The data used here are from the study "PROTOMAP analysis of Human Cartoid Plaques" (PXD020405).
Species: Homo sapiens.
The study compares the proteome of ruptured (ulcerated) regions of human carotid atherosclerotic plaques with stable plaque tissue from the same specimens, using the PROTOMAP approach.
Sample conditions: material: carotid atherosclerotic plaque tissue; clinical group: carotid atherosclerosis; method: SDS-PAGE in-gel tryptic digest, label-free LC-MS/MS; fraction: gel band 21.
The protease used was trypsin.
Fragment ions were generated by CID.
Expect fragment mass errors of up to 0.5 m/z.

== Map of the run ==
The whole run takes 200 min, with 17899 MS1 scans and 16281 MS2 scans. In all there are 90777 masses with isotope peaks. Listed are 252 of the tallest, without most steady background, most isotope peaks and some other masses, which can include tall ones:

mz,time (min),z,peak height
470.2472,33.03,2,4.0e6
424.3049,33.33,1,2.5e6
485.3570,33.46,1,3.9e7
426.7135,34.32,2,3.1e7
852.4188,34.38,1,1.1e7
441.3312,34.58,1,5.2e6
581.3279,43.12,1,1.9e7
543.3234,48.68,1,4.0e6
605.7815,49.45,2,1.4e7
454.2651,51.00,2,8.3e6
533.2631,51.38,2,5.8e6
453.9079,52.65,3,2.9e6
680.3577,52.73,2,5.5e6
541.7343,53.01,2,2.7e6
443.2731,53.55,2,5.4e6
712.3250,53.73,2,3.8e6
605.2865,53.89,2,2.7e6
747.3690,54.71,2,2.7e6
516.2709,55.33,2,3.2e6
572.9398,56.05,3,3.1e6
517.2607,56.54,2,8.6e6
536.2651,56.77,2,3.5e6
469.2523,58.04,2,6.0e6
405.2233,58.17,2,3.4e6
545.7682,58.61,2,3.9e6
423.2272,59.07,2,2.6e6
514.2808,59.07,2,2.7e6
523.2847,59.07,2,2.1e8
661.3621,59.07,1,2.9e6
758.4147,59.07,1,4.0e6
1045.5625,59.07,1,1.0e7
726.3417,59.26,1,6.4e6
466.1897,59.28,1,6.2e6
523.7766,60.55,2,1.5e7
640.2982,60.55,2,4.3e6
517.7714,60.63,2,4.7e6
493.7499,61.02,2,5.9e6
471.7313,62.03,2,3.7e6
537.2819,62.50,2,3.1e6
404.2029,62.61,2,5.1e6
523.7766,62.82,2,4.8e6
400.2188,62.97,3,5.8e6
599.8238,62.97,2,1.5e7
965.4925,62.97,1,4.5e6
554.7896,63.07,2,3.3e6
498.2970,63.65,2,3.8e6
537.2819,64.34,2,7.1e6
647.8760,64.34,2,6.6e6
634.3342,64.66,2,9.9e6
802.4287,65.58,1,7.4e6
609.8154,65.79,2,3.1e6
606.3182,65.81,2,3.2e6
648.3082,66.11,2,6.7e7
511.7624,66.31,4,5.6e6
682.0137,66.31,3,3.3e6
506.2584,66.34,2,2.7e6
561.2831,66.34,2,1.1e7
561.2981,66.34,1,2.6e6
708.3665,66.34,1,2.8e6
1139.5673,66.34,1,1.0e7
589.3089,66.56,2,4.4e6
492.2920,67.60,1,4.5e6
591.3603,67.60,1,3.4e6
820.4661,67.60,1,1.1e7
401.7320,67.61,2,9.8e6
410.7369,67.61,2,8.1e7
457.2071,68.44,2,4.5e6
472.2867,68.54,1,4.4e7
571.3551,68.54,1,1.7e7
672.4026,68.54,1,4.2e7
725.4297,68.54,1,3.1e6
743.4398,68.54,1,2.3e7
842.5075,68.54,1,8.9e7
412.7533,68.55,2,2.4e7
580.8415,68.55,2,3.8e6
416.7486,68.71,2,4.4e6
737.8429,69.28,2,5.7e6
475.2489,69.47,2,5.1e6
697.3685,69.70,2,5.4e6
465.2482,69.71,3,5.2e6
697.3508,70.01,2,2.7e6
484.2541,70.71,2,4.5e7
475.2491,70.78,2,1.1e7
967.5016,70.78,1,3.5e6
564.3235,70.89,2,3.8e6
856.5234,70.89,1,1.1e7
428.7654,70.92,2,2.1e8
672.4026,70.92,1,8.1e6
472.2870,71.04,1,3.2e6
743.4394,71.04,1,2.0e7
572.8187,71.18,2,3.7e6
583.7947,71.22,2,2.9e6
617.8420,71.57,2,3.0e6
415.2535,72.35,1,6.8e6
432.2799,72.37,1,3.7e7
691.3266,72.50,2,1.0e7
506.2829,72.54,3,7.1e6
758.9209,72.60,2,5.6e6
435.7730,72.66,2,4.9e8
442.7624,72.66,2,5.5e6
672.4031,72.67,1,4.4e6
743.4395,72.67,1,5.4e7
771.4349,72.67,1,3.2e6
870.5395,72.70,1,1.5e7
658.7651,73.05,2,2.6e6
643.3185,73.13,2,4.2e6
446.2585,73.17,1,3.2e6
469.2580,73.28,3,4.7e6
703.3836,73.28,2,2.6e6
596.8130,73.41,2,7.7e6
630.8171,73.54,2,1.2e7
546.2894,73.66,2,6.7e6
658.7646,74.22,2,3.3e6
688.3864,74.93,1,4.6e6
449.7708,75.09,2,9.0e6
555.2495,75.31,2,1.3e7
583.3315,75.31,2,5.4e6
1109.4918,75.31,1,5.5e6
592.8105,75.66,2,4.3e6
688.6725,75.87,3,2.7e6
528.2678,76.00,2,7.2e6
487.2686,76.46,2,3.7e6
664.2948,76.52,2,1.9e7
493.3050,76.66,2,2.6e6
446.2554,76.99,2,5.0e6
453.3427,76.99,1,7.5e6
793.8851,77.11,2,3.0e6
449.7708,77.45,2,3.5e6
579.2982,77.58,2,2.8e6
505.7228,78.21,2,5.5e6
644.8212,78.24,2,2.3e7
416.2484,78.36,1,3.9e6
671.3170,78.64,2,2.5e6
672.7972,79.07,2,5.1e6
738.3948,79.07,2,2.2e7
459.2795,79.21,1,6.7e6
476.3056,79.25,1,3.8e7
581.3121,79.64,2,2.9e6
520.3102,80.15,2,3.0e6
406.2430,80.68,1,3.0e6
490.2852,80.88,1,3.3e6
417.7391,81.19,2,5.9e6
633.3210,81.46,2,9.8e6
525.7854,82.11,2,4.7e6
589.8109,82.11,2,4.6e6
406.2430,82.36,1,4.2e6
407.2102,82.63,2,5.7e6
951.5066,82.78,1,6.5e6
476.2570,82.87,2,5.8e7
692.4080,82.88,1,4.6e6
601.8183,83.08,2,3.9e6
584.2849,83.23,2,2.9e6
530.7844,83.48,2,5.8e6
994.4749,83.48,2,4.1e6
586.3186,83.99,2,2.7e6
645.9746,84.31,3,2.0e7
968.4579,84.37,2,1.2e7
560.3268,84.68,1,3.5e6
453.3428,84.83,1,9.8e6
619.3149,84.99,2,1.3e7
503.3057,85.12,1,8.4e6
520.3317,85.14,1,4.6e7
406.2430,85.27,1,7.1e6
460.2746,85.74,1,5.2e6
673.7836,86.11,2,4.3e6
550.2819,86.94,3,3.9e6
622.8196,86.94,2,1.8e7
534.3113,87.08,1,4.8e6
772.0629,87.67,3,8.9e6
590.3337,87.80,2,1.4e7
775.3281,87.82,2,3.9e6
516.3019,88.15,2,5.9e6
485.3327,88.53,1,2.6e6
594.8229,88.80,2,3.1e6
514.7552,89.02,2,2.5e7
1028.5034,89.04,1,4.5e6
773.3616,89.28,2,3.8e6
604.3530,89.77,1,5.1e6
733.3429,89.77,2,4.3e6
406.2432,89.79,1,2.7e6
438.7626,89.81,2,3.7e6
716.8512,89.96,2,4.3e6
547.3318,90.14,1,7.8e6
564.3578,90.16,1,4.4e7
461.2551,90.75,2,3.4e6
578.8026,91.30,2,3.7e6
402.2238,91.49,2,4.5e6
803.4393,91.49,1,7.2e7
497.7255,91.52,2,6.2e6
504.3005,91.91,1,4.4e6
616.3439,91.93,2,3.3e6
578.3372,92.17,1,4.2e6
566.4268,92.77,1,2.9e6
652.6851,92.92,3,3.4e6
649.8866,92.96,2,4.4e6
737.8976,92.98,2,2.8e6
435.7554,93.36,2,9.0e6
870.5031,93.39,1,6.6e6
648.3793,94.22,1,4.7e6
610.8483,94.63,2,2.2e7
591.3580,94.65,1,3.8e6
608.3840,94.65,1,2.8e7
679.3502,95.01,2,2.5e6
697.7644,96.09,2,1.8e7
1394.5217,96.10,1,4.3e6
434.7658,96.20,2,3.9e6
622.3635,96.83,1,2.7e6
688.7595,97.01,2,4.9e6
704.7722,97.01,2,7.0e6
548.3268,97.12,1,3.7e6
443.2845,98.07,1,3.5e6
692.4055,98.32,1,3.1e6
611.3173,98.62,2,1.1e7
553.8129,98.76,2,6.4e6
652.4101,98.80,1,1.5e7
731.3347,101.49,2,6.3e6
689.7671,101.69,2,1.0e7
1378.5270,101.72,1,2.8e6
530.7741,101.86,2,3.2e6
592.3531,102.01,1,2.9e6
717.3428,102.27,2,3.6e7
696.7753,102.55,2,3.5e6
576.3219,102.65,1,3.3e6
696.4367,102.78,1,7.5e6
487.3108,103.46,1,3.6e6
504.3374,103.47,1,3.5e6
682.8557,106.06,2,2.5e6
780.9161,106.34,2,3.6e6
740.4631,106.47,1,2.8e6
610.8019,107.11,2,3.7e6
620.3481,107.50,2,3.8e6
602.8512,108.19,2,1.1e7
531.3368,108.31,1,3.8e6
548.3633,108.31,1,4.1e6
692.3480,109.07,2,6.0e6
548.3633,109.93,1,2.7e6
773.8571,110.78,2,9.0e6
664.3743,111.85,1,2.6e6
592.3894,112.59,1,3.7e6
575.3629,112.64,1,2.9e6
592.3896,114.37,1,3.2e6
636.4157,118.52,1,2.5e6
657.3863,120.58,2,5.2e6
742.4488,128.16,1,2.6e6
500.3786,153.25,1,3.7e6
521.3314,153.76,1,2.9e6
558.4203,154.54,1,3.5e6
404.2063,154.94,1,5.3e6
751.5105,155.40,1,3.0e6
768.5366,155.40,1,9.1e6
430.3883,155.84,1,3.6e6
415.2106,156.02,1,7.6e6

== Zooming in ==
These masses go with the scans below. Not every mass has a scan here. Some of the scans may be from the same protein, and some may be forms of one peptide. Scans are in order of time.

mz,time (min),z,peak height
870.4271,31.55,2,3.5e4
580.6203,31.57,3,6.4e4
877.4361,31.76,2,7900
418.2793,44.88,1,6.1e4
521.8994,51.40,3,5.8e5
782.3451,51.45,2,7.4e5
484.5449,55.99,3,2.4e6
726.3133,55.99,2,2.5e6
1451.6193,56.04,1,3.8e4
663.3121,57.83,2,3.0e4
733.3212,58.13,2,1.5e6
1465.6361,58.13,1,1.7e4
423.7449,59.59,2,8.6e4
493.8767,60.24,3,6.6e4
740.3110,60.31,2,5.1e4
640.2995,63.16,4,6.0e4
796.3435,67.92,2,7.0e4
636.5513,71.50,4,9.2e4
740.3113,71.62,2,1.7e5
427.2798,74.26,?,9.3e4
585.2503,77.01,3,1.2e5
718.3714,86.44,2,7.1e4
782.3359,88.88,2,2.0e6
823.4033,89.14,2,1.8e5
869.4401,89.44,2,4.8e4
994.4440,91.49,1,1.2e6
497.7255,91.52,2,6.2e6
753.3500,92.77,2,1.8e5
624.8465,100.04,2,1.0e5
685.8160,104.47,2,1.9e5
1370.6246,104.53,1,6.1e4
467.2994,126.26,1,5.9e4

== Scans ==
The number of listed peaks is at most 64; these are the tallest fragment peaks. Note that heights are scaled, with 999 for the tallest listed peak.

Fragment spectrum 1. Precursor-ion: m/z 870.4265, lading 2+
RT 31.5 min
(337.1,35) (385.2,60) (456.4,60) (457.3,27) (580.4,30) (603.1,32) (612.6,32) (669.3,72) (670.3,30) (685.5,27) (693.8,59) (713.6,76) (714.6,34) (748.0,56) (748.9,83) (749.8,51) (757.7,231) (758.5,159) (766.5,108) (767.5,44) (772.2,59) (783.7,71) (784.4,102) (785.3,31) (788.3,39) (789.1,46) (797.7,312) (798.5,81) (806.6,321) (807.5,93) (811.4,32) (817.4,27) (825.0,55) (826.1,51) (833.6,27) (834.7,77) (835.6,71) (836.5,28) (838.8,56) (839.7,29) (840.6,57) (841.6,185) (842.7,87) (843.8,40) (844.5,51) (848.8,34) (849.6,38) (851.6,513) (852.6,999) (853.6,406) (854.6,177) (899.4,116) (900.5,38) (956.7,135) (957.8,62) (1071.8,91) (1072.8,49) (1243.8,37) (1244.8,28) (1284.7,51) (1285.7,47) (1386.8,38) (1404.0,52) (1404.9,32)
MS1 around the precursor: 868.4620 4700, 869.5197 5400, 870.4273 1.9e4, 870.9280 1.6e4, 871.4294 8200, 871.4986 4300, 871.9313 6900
First choice: AHQC[Carbamidomethyl]GDDDKTRPLVK
Estimated probability: 99%
Competing matches: -
Source protein: Telomerase RNA component interacting RNase (TRIR, Q9BQ61)
Annotated peaks:
y4: 456.4
y5: 612.6
y6: 713.6
y7: 841.6
y8: 956.7
y9: 1071.8
y11: 1243.8
b6: 669.3
b7: 784.4
b8: 899.4
b11: 1284.7
b14^2: 797.7
y12-NH3: 1386.8
y13-H2O^2: 757.7
y13^2 or b7-H2O: 766.5
b6+i: 670.3
y6+i: 714.6
b7+i: 785.3
y7+i: 842.7
b8+i: 900.5
y8+i: 957.8
y9+i: 1072.8
y11+i: 1244.8
b11+i: 1285.7

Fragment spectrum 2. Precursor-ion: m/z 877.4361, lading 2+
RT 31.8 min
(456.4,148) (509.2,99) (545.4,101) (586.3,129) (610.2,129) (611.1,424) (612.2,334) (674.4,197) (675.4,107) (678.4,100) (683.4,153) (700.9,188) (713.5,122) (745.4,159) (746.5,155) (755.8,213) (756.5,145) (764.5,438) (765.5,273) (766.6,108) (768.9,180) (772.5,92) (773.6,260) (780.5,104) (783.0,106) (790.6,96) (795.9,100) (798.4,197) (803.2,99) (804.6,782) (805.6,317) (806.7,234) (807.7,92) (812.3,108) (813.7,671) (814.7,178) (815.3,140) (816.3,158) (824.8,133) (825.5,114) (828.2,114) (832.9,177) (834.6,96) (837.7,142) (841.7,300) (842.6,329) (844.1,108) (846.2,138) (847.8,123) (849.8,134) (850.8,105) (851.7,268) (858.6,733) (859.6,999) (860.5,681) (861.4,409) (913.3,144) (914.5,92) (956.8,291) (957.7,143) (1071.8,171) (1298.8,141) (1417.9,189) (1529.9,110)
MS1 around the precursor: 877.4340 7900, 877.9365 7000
Against scan 1, the neutral mass is about 14.02 Da heavier. The peaks in common include scan 1's y4, y6, y7, y8 and y9. Moved by the same mass, divided by the ion's charge: that scan's b6 to 683.4, b7 to 798.4, b8 to 913.3, b11 to 1298.8, b14^2 to 804.6.
First choice: AHQC[Propionamide]GDDDKTRPLVK
Estimated probability: 70%
Competing matches: -
Source protein: Telomerase RNA component interacting RNase (TRIR, Q9BQ61), if the peptide is right
Annotated peaks:
y4: 456.4
y6: 713.5
y7: 841.7
y8: 956.8
y9: 1071.8
y12: 1417.9
y13^2: 773.6
b6: 683.4
b7: 798.4
b8: 913.3
b11: 1298.8
b14^2: 804.6
y13-H2O^2: 764.5
b8+i: 914.5
y8+i: 957.7

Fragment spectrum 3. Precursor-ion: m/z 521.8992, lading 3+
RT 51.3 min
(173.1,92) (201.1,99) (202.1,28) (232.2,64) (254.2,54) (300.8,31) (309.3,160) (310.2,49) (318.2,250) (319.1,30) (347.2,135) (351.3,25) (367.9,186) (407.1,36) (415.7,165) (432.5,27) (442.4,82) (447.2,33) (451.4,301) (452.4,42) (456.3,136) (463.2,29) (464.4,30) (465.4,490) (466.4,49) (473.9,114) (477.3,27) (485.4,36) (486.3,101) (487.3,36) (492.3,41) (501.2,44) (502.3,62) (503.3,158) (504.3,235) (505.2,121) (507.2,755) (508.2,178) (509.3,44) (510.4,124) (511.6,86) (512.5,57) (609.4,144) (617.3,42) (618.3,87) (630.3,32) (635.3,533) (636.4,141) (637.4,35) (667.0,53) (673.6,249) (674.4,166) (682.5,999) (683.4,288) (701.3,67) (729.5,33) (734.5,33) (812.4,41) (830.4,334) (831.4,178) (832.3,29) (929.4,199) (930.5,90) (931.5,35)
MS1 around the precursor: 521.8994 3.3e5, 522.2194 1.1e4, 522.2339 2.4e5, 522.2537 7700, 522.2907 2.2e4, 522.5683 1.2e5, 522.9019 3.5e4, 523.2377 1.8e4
First choice: TVYHAEEVQC[Carbamidomethyl]DGR
Estimated probability: 99%
Competing matches: -
Source protein: Cysteine and glycine-rich protein 2 (CSRP2, Q16527)
Annotated peaks:
y2: 232.2
y3: 347.2
y4: 507.2
y4^2: 254.2
y5: 635.3
y5^2: 318.2
y6: 734.5
y6^2: 367.9
y11^2: 682.5
b2: 201.1
b4: 501.2
b6: 701.3
b6^2: 351.3
b7: 830.4
b7^2: 415.7
b8: 929.4
b8^2: 465.4
b10^2: 609.4
b11^2: 667.0
y5-H2O: 617.3
y5-NH3: 618.3
b8-H2O^2: 456.3
a2: 173.1
y4+i: 508.2
y5+i: 636.4
b7+i: 831.4
b8+i: 930.5

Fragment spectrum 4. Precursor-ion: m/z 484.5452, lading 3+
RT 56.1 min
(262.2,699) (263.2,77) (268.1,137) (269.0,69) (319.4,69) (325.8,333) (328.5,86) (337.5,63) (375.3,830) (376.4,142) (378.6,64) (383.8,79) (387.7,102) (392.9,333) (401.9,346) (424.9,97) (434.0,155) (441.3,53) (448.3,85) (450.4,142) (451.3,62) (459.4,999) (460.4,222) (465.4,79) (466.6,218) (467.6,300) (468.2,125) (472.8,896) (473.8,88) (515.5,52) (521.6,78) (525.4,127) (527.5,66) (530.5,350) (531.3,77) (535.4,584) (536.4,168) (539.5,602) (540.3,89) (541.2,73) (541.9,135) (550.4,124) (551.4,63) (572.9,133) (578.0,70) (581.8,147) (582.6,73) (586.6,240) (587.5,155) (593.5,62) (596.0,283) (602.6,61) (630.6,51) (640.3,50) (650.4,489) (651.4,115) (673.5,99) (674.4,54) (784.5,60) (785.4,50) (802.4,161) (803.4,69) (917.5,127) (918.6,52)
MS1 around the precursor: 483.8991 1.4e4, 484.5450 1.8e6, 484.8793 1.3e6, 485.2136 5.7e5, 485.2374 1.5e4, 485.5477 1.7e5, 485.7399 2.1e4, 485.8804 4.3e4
First choice: TFHEASEDC[Carbamidomethyl]ISR
Estimated probability: 99%
Competing matches: -
Source protein: Tetranectin (CLEC3B, P05452)
Annotated peaks:
y2: 262.2
y3: 375.3
y4: 535.4
y5: 650.4
y5^2: 325.8
y7^2: 434.0
b6: 673.5
b7: 802.4
b7^2: 401.9
b8: 917.5
b8^2: 459.4
b9^2: 539.5
b10^2: 596.0
y7-H2O^2: 424.9
b7-H2O: 784.5
b7-H2O^2: 392.9
b8-H2O^2: 450.4
b9-H2O^2: 530.5
y3+i: 376.4
y4+i: 536.4
y5+i: 651.4
b6+i: 674.4
b7+i: 803.4
b8+i: 918.6

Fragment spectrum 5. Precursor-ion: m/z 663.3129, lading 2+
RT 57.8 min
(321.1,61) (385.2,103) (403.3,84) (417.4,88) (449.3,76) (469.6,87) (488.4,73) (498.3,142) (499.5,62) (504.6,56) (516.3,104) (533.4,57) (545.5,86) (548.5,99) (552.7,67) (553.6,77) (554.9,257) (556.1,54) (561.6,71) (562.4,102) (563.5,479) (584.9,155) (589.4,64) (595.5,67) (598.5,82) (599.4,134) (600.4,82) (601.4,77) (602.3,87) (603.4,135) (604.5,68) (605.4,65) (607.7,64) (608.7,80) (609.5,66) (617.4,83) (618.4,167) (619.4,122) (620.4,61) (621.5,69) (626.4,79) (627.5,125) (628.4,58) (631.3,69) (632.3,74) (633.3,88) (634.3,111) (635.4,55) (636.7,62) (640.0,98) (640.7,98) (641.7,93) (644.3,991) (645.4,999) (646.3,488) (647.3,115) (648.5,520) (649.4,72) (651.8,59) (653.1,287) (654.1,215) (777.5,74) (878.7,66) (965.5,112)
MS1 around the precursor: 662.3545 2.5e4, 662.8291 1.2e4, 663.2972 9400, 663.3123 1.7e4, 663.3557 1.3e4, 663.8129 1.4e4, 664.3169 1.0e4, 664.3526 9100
First choice: SIC[Carbamidomethyl]STTNIQC[Propionamide]K
Estimated probability: 40%
Competing matches: -
Source protein: Ribonuclease 4 (RNASE4, P34096), if the peptide is right
Annotated peaks:
y2: 321.1
y3: 449.3
y4: 562.4
y6: 777.5
y8: 965.5
y9^2: 563.5
b6-H2O: 632.3

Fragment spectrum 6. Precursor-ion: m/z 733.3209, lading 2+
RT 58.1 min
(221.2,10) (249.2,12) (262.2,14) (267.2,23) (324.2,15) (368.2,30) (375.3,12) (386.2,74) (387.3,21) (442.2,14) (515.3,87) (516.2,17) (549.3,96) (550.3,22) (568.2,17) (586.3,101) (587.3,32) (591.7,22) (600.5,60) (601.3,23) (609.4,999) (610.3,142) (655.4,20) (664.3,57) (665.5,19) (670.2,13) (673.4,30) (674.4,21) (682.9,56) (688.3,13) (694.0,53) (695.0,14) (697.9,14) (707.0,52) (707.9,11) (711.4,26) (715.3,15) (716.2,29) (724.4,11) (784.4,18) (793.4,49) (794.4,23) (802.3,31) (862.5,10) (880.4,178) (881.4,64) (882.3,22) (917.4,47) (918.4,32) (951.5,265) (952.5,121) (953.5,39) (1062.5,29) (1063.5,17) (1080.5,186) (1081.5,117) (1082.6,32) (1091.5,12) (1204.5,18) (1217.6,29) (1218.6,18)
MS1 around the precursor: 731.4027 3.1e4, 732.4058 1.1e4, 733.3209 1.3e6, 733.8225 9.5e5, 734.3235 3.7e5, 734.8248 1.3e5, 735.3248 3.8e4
Against scan 4, this peptide measures about 14.01 Da heavier. The peaks in common include scan 4's b6, b7, b8 and y2. Shifted by that mass: that scan's y4 to 549.3, y5 to 664.3.
First choice: TFHEASEDC[Propionamide]ISR
Estimated probability: 90%
Competing matches: -
Source protein: Tetranectin (CLEC3B, P05452)
Annotated peaks:
y2: 262.2
y4: 549.3
y5: 664.3
y6: 793.4
y7: 880.4
y8: 951.5
y9: 1080.5
y10: 1217.6
y10^2: 609.4
y11^2: 682.9
b3: 386.2
b4: 515.3
b5: 586.3
b6: 673.4
b7: 802.3
b8: 917.4
b10: 1204.5
y9-H2O: 1062.5
b3-H2O: 368.2
b6-H2O: 655.4
b3+i: 387.3
b4+i: 516.2
y4+i: 550.3
b5+i: 587.3
y5+i: 665.5
y6+i: 794.4
y7+i: 881.4
b8+i: 918.4
y8+i: 952.5
y9+i: 1081.5
y10+i: 1218.6

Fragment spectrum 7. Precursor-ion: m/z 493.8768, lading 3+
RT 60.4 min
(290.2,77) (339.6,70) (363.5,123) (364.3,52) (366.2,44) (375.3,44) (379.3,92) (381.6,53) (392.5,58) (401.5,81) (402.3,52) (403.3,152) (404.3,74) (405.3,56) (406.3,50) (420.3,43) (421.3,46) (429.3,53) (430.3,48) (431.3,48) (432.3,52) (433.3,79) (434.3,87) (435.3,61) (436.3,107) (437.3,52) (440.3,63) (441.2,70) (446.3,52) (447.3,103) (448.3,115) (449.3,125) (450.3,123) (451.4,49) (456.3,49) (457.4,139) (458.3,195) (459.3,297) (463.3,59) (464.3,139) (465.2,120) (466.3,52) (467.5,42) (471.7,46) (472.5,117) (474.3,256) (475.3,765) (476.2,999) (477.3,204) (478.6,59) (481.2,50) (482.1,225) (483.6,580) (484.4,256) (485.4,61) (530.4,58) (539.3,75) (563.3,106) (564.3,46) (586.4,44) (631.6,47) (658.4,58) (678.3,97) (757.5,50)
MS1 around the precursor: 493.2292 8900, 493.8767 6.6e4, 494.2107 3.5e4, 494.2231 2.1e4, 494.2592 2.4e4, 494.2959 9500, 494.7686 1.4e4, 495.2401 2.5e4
Relative to scan 4, the neutral mass is about 27.99 Da heavier. Recurring here: scan 4's b8^2. Moved by the same mass: scan 4's y2 to 290.2, y3 to 403.3, y4 to 563.3, y5 to 678.3.
First choice: TFHEASEDC[Carbamidomethyl]IS[Formyl]R
Estimated probability: 85%
Competing matches: -
Source protein: Tetranectin (CLEC3B, P05452)
Annotated peaks:
y2: 290.2
y3: 403.3
y4: 563.3
y5: 678.3
y8^2: 483.6
b8^2: 459.3
y4+i: 564.3

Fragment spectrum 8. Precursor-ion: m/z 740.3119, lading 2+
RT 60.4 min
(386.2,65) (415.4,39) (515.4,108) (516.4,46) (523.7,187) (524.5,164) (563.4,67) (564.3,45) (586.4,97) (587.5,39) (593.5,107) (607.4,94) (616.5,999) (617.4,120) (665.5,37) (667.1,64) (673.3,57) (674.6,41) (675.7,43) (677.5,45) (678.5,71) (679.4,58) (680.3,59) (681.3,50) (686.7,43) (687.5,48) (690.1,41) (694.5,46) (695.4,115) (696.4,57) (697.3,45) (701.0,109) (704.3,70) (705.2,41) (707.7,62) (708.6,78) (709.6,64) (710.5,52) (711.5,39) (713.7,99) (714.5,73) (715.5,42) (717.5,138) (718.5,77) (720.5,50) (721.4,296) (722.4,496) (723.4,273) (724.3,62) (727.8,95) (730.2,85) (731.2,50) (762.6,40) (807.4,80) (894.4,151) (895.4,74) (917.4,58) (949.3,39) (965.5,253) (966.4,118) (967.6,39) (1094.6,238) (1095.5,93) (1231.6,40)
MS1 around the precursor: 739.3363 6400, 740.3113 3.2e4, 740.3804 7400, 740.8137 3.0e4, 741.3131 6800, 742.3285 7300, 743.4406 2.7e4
Relative to scan 4, this peptide measures about 28.00 Da heavier. Recurring here: that scan's b6 and b8. Moved by the same mass: scan 4's y4 to 563.4, y5 to 678.5.
First choice: TFHEASEDC[Carbamidomethyl]IS[Formyl]R
Estimated probability: 85%
Competing matches: -
Source protein: Tetranectin (CLEC3B, P05452)
Annotated peaks:
y4: 563.4
y5: 678.5
y6: 807.4
y7: 894.4
y8: 965.5
y9: 1094.6
y10: 1231.6
y10^2: 616.5
b4: 515.4
b5: 586.4
b6: 673.3
b8: 917.4
y10-H2O^2: 607.4
b4+i: 516.4
b5+i: 587.5
y7+i: 895.4
y8+i: 966.4
y9+i: 1095.5

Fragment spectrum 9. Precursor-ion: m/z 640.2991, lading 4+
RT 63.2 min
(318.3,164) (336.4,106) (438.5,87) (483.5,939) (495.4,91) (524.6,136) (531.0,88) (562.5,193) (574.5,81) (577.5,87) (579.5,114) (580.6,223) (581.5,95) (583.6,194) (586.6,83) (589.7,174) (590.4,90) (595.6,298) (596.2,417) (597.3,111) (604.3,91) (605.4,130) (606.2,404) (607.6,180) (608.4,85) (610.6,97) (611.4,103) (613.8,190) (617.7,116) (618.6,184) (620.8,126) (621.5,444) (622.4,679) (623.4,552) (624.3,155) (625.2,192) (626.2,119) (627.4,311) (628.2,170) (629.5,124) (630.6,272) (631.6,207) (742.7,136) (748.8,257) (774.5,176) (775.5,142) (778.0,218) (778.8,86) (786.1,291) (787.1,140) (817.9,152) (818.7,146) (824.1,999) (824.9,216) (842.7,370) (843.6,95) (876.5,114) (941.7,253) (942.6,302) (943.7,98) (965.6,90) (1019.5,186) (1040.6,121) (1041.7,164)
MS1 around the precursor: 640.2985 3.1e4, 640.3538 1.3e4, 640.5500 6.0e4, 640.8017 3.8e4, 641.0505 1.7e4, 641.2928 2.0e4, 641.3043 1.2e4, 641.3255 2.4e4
First choice: ARPPQEDM[Oxidation]TDREQLTNDKTPEA
Estimated probability: 90%
Competing matches: -
Source protein: Integrin alpha-8 (ITGA8, P53708)
Annotated peaks:
y7: 774.5
y16^3: 627.4
b10^2: 579.5
b13^2: 786.1
b14^2: 842.7

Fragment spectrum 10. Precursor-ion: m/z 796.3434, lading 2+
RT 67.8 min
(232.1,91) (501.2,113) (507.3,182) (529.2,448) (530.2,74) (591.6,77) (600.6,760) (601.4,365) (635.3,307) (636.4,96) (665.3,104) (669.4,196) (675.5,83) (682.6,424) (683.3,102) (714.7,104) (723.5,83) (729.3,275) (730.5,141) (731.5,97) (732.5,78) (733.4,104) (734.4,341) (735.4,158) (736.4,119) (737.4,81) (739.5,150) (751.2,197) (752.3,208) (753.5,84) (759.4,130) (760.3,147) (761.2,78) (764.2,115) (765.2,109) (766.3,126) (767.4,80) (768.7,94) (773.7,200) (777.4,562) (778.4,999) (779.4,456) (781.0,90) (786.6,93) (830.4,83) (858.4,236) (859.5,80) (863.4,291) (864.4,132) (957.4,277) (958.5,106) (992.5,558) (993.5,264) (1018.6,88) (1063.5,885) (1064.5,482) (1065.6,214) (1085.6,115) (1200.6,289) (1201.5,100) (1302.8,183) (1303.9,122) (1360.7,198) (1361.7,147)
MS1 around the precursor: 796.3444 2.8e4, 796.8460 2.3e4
Relative to scan 3, this peptide measures about 28.00 Da heavier. Shared peaks include scan 3's y2, y4, y5, y6 and y11^2. Moved by the same mass: scan 3's b4 to 529.2, b6 to 729.3, b7 to 858.4, b8 to 957.4.
First choice: [Formyl]-TVYHAEEVQC[Carbamidomethyl]DGR
Estimated probability: 75%
Competing matches: T[Formyl]VYHAEEVQC[Carbamidomethyl]DGR, probability 10%
Same sequence; the site is what is uncertain.
Source protein: Cysteine and glycine-rich protein 2 (CSRP2, Q16527)
Annotated peaks, assuming the first:
y2: 232.1
y4: 507.3
y5: 635.3
y6: 734.4
y7: 863.4
y8: 992.5
y9: 1063.5
y10: 1200.6
y11^2: 682.6
b4: 529.2
b6: 729.3
b7: 858.4
b8: 957.4
b9: 1085.6
b11: 1360.7
y10-H2O^2: 591.6
a4: 501.2
a7: 830.4
b4+i: 530.2
y5+i: 636.4
y6+i: 735.4
b7+i: 859.5
y7+i: 864.4
b8+i: 958.5
y8+i: 993.5
y9+i: 1064.5
y10+i: 1201.5
b11+i: 1361.7

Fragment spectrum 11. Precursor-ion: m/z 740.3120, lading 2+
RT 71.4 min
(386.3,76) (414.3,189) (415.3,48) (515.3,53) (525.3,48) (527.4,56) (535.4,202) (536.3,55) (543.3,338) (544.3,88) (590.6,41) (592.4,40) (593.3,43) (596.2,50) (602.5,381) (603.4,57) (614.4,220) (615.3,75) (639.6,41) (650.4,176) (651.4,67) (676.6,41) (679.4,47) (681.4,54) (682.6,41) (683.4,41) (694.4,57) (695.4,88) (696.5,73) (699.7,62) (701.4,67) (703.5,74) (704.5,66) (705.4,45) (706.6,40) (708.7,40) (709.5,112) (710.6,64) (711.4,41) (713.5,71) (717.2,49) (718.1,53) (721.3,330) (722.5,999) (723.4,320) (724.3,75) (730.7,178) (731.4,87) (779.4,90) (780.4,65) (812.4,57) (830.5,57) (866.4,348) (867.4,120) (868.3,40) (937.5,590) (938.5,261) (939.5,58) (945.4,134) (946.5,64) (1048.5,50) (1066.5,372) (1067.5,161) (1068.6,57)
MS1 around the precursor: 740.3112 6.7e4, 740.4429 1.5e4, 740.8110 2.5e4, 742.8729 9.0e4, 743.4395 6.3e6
Compared with scan 4, the neutral mass is about 28.00 Da heavier. The peaks in common include scan 4's y4 and y5. Shifted by that mass: scan 4's b6 to 701.4, b7 to 830.5, b8 to 945.4.
First choice: [Formyl]-TFHEASEDC[Carbamidomethyl]ISR
Estimated probability: 80%
Competing matches: T[Formyl]FHEASEDC[Carbamidomethyl]ISR, probability 5%
Same sequence; the site is what is uncertain.
Source protein: Tetranectin (CLEC3B, P05452)
Annotated peaks, assuming the first:
y4: 535.4
y5: 650.4
y6: 779.4
y7: 866.4
y8: 937.5
y9: 1066.5
y10^2: 602.5
b3: 414.3
b4: 543.3
b5: 614.4
b6: 701.4
b7: 830.5
b8: 945.4
y9-H2O: 1048.5
b4-H2O: 525.3
b6-H2O: 683.4
b7-H2O: 812.4
a3: 386.3
a4: 515.3
p-H2O^2: 731.4
b3+i: 415.3
y4+i: 536.3
b4+i: 544.3
b5+i: 615.3
y5+i: 651.4
y7+i: 867.4
y8+i: 938.5
b8+i: 946.5
y9+i: 1067.5

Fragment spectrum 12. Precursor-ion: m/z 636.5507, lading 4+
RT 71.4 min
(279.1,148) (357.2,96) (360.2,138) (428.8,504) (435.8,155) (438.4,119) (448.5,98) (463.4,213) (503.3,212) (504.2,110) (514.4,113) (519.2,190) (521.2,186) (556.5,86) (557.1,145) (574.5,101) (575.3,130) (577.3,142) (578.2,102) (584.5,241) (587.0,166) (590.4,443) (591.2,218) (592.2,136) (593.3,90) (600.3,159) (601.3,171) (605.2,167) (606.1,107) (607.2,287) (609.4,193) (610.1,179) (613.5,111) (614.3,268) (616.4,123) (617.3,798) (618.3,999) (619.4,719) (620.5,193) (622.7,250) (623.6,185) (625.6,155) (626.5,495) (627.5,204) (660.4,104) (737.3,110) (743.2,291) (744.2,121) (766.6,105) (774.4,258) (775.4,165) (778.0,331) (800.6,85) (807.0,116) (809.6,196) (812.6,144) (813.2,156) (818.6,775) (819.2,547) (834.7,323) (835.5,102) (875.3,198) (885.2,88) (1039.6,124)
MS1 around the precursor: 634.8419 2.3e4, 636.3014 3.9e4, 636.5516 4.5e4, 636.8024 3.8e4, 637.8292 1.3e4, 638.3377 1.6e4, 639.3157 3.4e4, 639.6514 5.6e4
First choice: ARPPQEDMTDREQLTNDKTPEA at M+1
Estimated probability: 65%
Competing matches: -
Source protein: Integrin alpha-8 (ITGA8, P53708), if the peptide is right
Annotated peaks:
y6: 660.4
y7: 774.4
y8: 875.3
y8^2: 438.4
y14^2: 809.6
b8^2: 463.4
b13^2: 778.0
b14^2: 834.7
b15^2: 885.2
b15^3: 590.4
b21^3: 818.6
y7+i: 775.4

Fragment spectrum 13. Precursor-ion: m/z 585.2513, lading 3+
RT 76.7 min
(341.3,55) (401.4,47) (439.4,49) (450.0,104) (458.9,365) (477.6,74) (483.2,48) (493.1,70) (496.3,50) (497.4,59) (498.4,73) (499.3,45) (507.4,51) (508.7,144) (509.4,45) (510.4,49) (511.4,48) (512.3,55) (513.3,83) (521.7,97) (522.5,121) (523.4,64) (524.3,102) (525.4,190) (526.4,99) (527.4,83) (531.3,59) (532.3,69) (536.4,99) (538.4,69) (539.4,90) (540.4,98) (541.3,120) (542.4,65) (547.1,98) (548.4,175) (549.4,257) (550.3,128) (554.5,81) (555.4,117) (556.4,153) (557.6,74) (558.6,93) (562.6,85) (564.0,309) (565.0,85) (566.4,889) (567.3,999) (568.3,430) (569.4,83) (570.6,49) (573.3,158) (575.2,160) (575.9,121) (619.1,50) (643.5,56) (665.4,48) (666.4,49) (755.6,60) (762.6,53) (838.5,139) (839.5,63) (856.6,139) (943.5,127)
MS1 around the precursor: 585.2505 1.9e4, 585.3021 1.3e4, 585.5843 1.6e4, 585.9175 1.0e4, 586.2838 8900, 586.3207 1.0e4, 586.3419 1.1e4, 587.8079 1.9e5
First choice: no confident match

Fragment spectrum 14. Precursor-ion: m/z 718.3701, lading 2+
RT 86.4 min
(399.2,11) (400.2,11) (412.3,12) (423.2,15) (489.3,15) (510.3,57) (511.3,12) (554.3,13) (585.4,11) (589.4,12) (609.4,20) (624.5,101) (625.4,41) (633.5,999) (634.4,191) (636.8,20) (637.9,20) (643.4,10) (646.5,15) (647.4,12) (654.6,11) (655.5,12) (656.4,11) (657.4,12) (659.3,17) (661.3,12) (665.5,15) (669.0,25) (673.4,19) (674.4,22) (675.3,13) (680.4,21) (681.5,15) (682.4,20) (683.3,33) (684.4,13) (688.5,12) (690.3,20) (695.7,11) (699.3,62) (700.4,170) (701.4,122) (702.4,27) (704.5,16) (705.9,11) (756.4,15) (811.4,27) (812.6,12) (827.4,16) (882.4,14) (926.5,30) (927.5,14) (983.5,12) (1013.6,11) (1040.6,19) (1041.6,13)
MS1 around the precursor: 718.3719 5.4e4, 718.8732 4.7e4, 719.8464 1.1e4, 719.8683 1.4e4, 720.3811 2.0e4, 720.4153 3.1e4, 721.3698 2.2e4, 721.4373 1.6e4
First choice: VAPQGTAMAVSTFR
Estimated probability: 99%
Competing matches: -
Source protein: Complement component C8 gamma chain (C8G, P07360)
Annotated peaks:
y4: 510.3
y5: 609.4
y6: 680.4
y7: 811.4
y12^2: 633.5
y13^2: 669.0
b10: 926.5
y12-H2O^2: 624.5
y4+i: 511.3
y7+i: 812.6
b10+i: 927.5

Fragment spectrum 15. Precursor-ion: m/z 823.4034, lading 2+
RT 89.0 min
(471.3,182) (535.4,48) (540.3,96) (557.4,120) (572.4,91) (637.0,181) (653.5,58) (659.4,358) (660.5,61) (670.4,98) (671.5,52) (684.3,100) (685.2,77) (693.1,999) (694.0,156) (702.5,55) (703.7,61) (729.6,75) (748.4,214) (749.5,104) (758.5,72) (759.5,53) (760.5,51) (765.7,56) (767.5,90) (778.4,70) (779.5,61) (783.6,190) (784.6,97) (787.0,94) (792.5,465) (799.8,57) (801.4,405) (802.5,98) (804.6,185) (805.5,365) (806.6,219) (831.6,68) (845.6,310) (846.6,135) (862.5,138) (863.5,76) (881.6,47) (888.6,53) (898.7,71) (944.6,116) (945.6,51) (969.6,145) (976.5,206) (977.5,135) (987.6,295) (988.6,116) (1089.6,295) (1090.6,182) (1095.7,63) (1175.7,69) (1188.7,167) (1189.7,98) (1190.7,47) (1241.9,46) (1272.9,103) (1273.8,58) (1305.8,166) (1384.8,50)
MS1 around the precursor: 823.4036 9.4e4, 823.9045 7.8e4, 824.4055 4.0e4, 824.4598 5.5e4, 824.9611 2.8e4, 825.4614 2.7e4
First choice: EASSQAGAVSVSTPNAGL
Estimated probability: 90%
Competing matches: -
Source protein: Isoform 2 of Neuroblast differentiation-associated protein AHNAK (AHNAK, Q09666-2)
Annotated peaks:
y5: 471.3
y6: 572.4
y7: 659.4
y8: 758.5
y9: 845.6
y10: 944.6
b8: 702.5
b9: 801.4
b10: 888.6
b11: 987.6
b13: 1175.7
b6-NH3: 557.4
b8-H2O: 684.3
y7+i: 660.5
b9+i: 802.5
y9+i: 846.6
y10+i: 945.6
b11+i: 988.6

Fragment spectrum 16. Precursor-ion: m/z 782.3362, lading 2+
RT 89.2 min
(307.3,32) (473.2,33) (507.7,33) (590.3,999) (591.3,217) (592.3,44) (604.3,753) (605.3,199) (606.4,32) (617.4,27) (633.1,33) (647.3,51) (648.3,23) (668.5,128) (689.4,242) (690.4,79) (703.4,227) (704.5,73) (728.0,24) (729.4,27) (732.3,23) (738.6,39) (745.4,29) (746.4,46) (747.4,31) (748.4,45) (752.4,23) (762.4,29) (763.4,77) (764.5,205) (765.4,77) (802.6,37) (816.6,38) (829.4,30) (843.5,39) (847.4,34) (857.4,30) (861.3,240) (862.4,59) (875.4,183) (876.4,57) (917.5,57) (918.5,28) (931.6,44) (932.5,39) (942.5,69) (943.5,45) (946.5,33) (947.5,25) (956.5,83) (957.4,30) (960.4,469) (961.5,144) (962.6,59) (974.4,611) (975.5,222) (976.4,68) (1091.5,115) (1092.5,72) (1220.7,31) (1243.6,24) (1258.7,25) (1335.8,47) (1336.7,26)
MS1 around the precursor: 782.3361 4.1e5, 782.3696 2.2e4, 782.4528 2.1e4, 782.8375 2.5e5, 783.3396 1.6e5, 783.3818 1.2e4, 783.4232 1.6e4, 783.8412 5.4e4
First choice: none found

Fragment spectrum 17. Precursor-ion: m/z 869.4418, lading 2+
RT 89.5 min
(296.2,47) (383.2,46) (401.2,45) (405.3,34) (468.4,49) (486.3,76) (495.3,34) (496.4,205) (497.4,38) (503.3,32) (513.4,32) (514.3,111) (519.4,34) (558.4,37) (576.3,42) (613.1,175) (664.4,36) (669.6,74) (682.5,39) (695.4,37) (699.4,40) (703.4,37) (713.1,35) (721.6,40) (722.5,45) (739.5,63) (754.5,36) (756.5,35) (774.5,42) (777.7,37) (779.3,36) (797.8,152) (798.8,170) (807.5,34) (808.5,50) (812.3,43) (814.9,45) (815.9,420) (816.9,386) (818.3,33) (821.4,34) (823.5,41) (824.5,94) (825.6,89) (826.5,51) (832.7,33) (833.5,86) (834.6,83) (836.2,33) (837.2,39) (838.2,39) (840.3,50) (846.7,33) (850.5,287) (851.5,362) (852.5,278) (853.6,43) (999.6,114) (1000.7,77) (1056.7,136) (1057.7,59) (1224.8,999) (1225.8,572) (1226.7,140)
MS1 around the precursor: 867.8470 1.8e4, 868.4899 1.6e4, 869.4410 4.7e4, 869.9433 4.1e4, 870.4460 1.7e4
First choice: SPESLPAGPGAAALEGGTR
Estimated probability: 98%
Competing matches: -
Source protein: Cystin-1 (CYS1, Q717R9)
Annotated peaks:
y5: 519.4
y7: 703.4
y8: 774.5
y11: 999.6
y12: 1056.7
y14: 1224.8
y14^2: 613.1
y15^2: 669.6
y16^2: 713.1
b4: 401.2
b5: 514.3
b7: 682.5
b8: 739.5
y8-H2O: 756.5
b3-H2O: 296.2
b4-H2O: 383.2
b5-H2O: 496.4
b7-H2O: 664.4
b8-H2O: 721.6
a5: 486.3
a9: 808.5
b5-H2O+i: 497.4
y11+i: 1000.7
y12+i: 1057.7
y14+i: 1225.8

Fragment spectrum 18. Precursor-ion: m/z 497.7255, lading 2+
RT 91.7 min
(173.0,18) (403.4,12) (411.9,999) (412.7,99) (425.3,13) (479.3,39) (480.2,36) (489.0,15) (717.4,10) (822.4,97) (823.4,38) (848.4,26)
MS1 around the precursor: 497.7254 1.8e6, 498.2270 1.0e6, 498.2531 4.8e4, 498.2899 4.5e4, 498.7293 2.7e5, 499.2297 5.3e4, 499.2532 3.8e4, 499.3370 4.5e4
First choice: GDPNWFMK
Estimated probability: 99%
Competing matches: -
Source protein: Transgelin (TAGLN, Q01995)
Annotated peaks:
y3: 425.3
y6: 822.4
y6^2: 411.9
b2: 173.0
b6: 717.4
b7: 848.4
y6+i: 823.4

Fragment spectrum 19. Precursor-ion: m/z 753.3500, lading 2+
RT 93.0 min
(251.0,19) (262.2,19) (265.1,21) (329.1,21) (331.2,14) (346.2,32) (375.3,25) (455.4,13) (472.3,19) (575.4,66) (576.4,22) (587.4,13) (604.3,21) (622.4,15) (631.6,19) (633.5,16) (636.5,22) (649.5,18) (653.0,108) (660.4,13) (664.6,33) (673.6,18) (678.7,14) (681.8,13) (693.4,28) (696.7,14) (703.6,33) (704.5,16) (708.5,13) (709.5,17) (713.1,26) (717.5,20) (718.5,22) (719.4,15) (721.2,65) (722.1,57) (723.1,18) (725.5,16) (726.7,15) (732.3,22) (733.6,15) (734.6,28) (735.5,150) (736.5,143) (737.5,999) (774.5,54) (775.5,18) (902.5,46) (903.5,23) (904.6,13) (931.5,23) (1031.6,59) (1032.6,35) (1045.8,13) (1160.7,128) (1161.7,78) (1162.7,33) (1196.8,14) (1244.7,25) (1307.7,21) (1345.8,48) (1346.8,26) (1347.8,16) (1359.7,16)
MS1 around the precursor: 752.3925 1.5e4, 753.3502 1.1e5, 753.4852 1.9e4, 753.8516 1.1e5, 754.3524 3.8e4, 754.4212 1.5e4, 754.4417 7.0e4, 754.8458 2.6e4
First choice: [Formyl]-WMEEQAQSLIDK
Estimated probability: 25%
Competing matches: -
Source protein: U1 small nuclear ribonucleoprotein C (SNRPC, P09234), if the peptide is right
Annotated peaks:
y2: 262.2
y3: 375.3
y5: 575.4
y6: 703.6
y7: 774.5
y8: 902.5
y9: 1031.6
y10: 1160.7
b2: 346.2
b4: 604.3
b5: 732.3
b7: 931.5
b10: 1244.7
b11: 1359.7
b2-NH3: 329.1
y6+i: 704.5
y7+i: 775.5
y9+i: 1032.6
y10+i: 1161.7

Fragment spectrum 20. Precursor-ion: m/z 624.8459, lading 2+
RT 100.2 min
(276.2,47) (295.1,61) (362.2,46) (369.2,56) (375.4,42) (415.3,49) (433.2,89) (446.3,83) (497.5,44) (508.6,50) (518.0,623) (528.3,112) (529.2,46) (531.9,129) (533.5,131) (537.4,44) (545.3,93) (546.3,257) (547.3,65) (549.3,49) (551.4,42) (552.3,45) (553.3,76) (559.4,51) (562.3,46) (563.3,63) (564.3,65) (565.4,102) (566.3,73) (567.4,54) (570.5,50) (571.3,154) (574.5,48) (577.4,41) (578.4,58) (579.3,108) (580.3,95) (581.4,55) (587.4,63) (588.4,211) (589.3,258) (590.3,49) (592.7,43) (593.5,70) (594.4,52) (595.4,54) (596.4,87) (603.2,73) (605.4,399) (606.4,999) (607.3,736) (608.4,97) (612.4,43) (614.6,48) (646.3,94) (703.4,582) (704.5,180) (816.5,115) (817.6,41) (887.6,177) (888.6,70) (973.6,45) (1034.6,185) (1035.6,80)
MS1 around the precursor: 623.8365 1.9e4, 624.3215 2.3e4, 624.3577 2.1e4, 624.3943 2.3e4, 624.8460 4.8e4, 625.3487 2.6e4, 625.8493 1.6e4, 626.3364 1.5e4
First choice: TLM[Oxidation]ALGSLAVT[Formyl]K
Estimated probability: 90%
Competing matches: -
Source protein: Transgelin (TAGLN, Q01995)
Annotated peaks:
y2: 276.2
y3: 375.4
y4: 446.3
y5: 559.4
y6: 646.3
y7: 703.4
y8: 816.5
y9: 887.6
y10: 1034.6
y10^2: 518.0
b3: 362.2
b4: 433.2
b5: 546.3
b10: 973.6
y11-H2O^2: 565.4
b4-H2O: 415.3
b5-H2O: 528.3
b5-H2O+i: 529.2
b5+i: 547.3
y7+i: 704.5
y8+i: 817.6
y9+i: 888.6
y10+i: 1035.6

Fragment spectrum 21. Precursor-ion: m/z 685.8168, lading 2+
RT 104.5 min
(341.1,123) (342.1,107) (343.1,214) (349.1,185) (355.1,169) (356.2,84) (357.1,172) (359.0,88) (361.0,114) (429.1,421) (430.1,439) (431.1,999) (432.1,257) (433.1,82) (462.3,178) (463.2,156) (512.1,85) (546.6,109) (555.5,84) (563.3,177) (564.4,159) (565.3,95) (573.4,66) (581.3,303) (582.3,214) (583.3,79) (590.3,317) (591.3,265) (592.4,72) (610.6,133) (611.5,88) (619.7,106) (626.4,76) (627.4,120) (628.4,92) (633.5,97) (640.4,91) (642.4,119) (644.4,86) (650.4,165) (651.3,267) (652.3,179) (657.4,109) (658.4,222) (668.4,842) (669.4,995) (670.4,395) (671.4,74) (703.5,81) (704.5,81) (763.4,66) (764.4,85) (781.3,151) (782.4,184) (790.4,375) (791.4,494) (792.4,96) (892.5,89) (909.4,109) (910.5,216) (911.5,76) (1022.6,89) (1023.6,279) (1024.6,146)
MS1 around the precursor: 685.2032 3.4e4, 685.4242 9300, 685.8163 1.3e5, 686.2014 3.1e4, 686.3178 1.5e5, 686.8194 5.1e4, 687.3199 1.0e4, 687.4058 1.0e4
First choice: C[Carbamidomethyl]FSSVSLQLSQD
Estimated probability: 90%
Competing matches: -
Source protein: Caveolin-2 (CAV2, P51636)
Annotated peaks:
y3: 349.1
y4: 462.3
y5: 590.3
y6: 703.5
y7: 790.4
b5: 581.3
b6: 668.4
b7: 781.3
b8: 909.4
b9: 1022.6
y5-NH3: 573.4
b5-H2O: 563.3
b6-H2O: 650.4
b7-H2O: 763.4

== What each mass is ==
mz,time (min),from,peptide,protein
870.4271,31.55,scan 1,AHQC[Carbamidomethyl]GDDDKTRPLVK,TRIR
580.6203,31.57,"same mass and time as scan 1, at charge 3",AHQC[Carbamidomethyl]GDDDKTRPLVK,TRIR
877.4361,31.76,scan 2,AHQC[Propionamide]GDDDKTRPLVK (uncertain),"TRIR, if the peptide is right"
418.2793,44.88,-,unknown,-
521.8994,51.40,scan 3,TVYHAEEVQC[Carbamidomethyl]DGR,CSRP2
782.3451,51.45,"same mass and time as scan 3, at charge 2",TVYHAEEVQC[Carbamidomethyl]DGR,CSRP2
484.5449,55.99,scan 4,TFHEASEDC[Carbamidomethyl]ISR,CLEC3B
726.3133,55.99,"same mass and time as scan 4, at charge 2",TFHEASEDC[Carbamidomethyl]ISR,CLEC3B
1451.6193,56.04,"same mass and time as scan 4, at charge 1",TFHEASEDC[Carbamidomethyl]ISR,CLEC3B
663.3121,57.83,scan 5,SIC[Carbamidomethyl]STTNIQC[Propionamide]K (only a guess),"RNASE4, if the peptide is right"
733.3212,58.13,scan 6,TFHEASEDC[Propionamide]ISR,CLEC3B
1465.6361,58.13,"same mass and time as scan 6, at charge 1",TFHEASEDC[Propionamide]ISR,CLEC3B
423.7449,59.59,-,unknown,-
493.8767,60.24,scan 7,TFHEASEDC[Carbamidomethyl]IS[Formyl]R,CLEC3B
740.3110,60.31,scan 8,TFHEASEDC[Carbamidomethyl]IS[Formyl]R,CLEC3B
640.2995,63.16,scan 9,ARPPQEDM[Oxidation]TDREQLTNDKTPEA,ITGA8
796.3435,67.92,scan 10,[Formyl]-TVYHAEEVQC[Carbamidomethyl]DGR (site uncertain),CSRP2
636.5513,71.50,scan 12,ARPPQEDMTDREQLTNDKTPEA at M+1 (uncertain),"ITGA8, if the peptide is right"
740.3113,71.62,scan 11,[Formyl]-TFHEASEDC[Carbamidomethyl]ISR (site uncertain),CLEC3B
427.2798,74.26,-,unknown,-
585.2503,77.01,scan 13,unknown,-
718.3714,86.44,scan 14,VAPQGTAMAVSTFR,C8G
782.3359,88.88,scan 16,unknown,-
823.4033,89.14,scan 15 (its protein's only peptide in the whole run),EASSQAGAVSVSTPNAGL,AHNAK (rests on one peptide)
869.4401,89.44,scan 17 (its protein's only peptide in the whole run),SPESLPAGPGAAALEGGTR,CYS1 (rests on one peptide)
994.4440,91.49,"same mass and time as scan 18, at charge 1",GDPNWFMK,TAGLN
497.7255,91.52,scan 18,GDPNWFMK,TAGLN
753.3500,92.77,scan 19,[Formyl]-WMEEQAQSLIDK (only a guess),"SNRPC, if the peptide is right"
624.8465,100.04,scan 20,TLM[Oxidation]ALGSLAVT[Formyl]K,TAGLN
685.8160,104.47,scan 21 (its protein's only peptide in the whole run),C[Carbamidomethyl]FSSVSLQLSQD,CAV2 (rests on one peptide)
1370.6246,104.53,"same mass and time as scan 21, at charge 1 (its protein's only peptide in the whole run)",C[Carbamidomethyl]FSSVSLQLSQD,CAV2 (rests on one peptide)
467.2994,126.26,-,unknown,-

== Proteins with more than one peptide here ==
- Scans 18 and 20: 2 peptides of Transgelin (TAGLN, Q01995). These scans cover residues 129-140 and 147-154 of its 201 residues.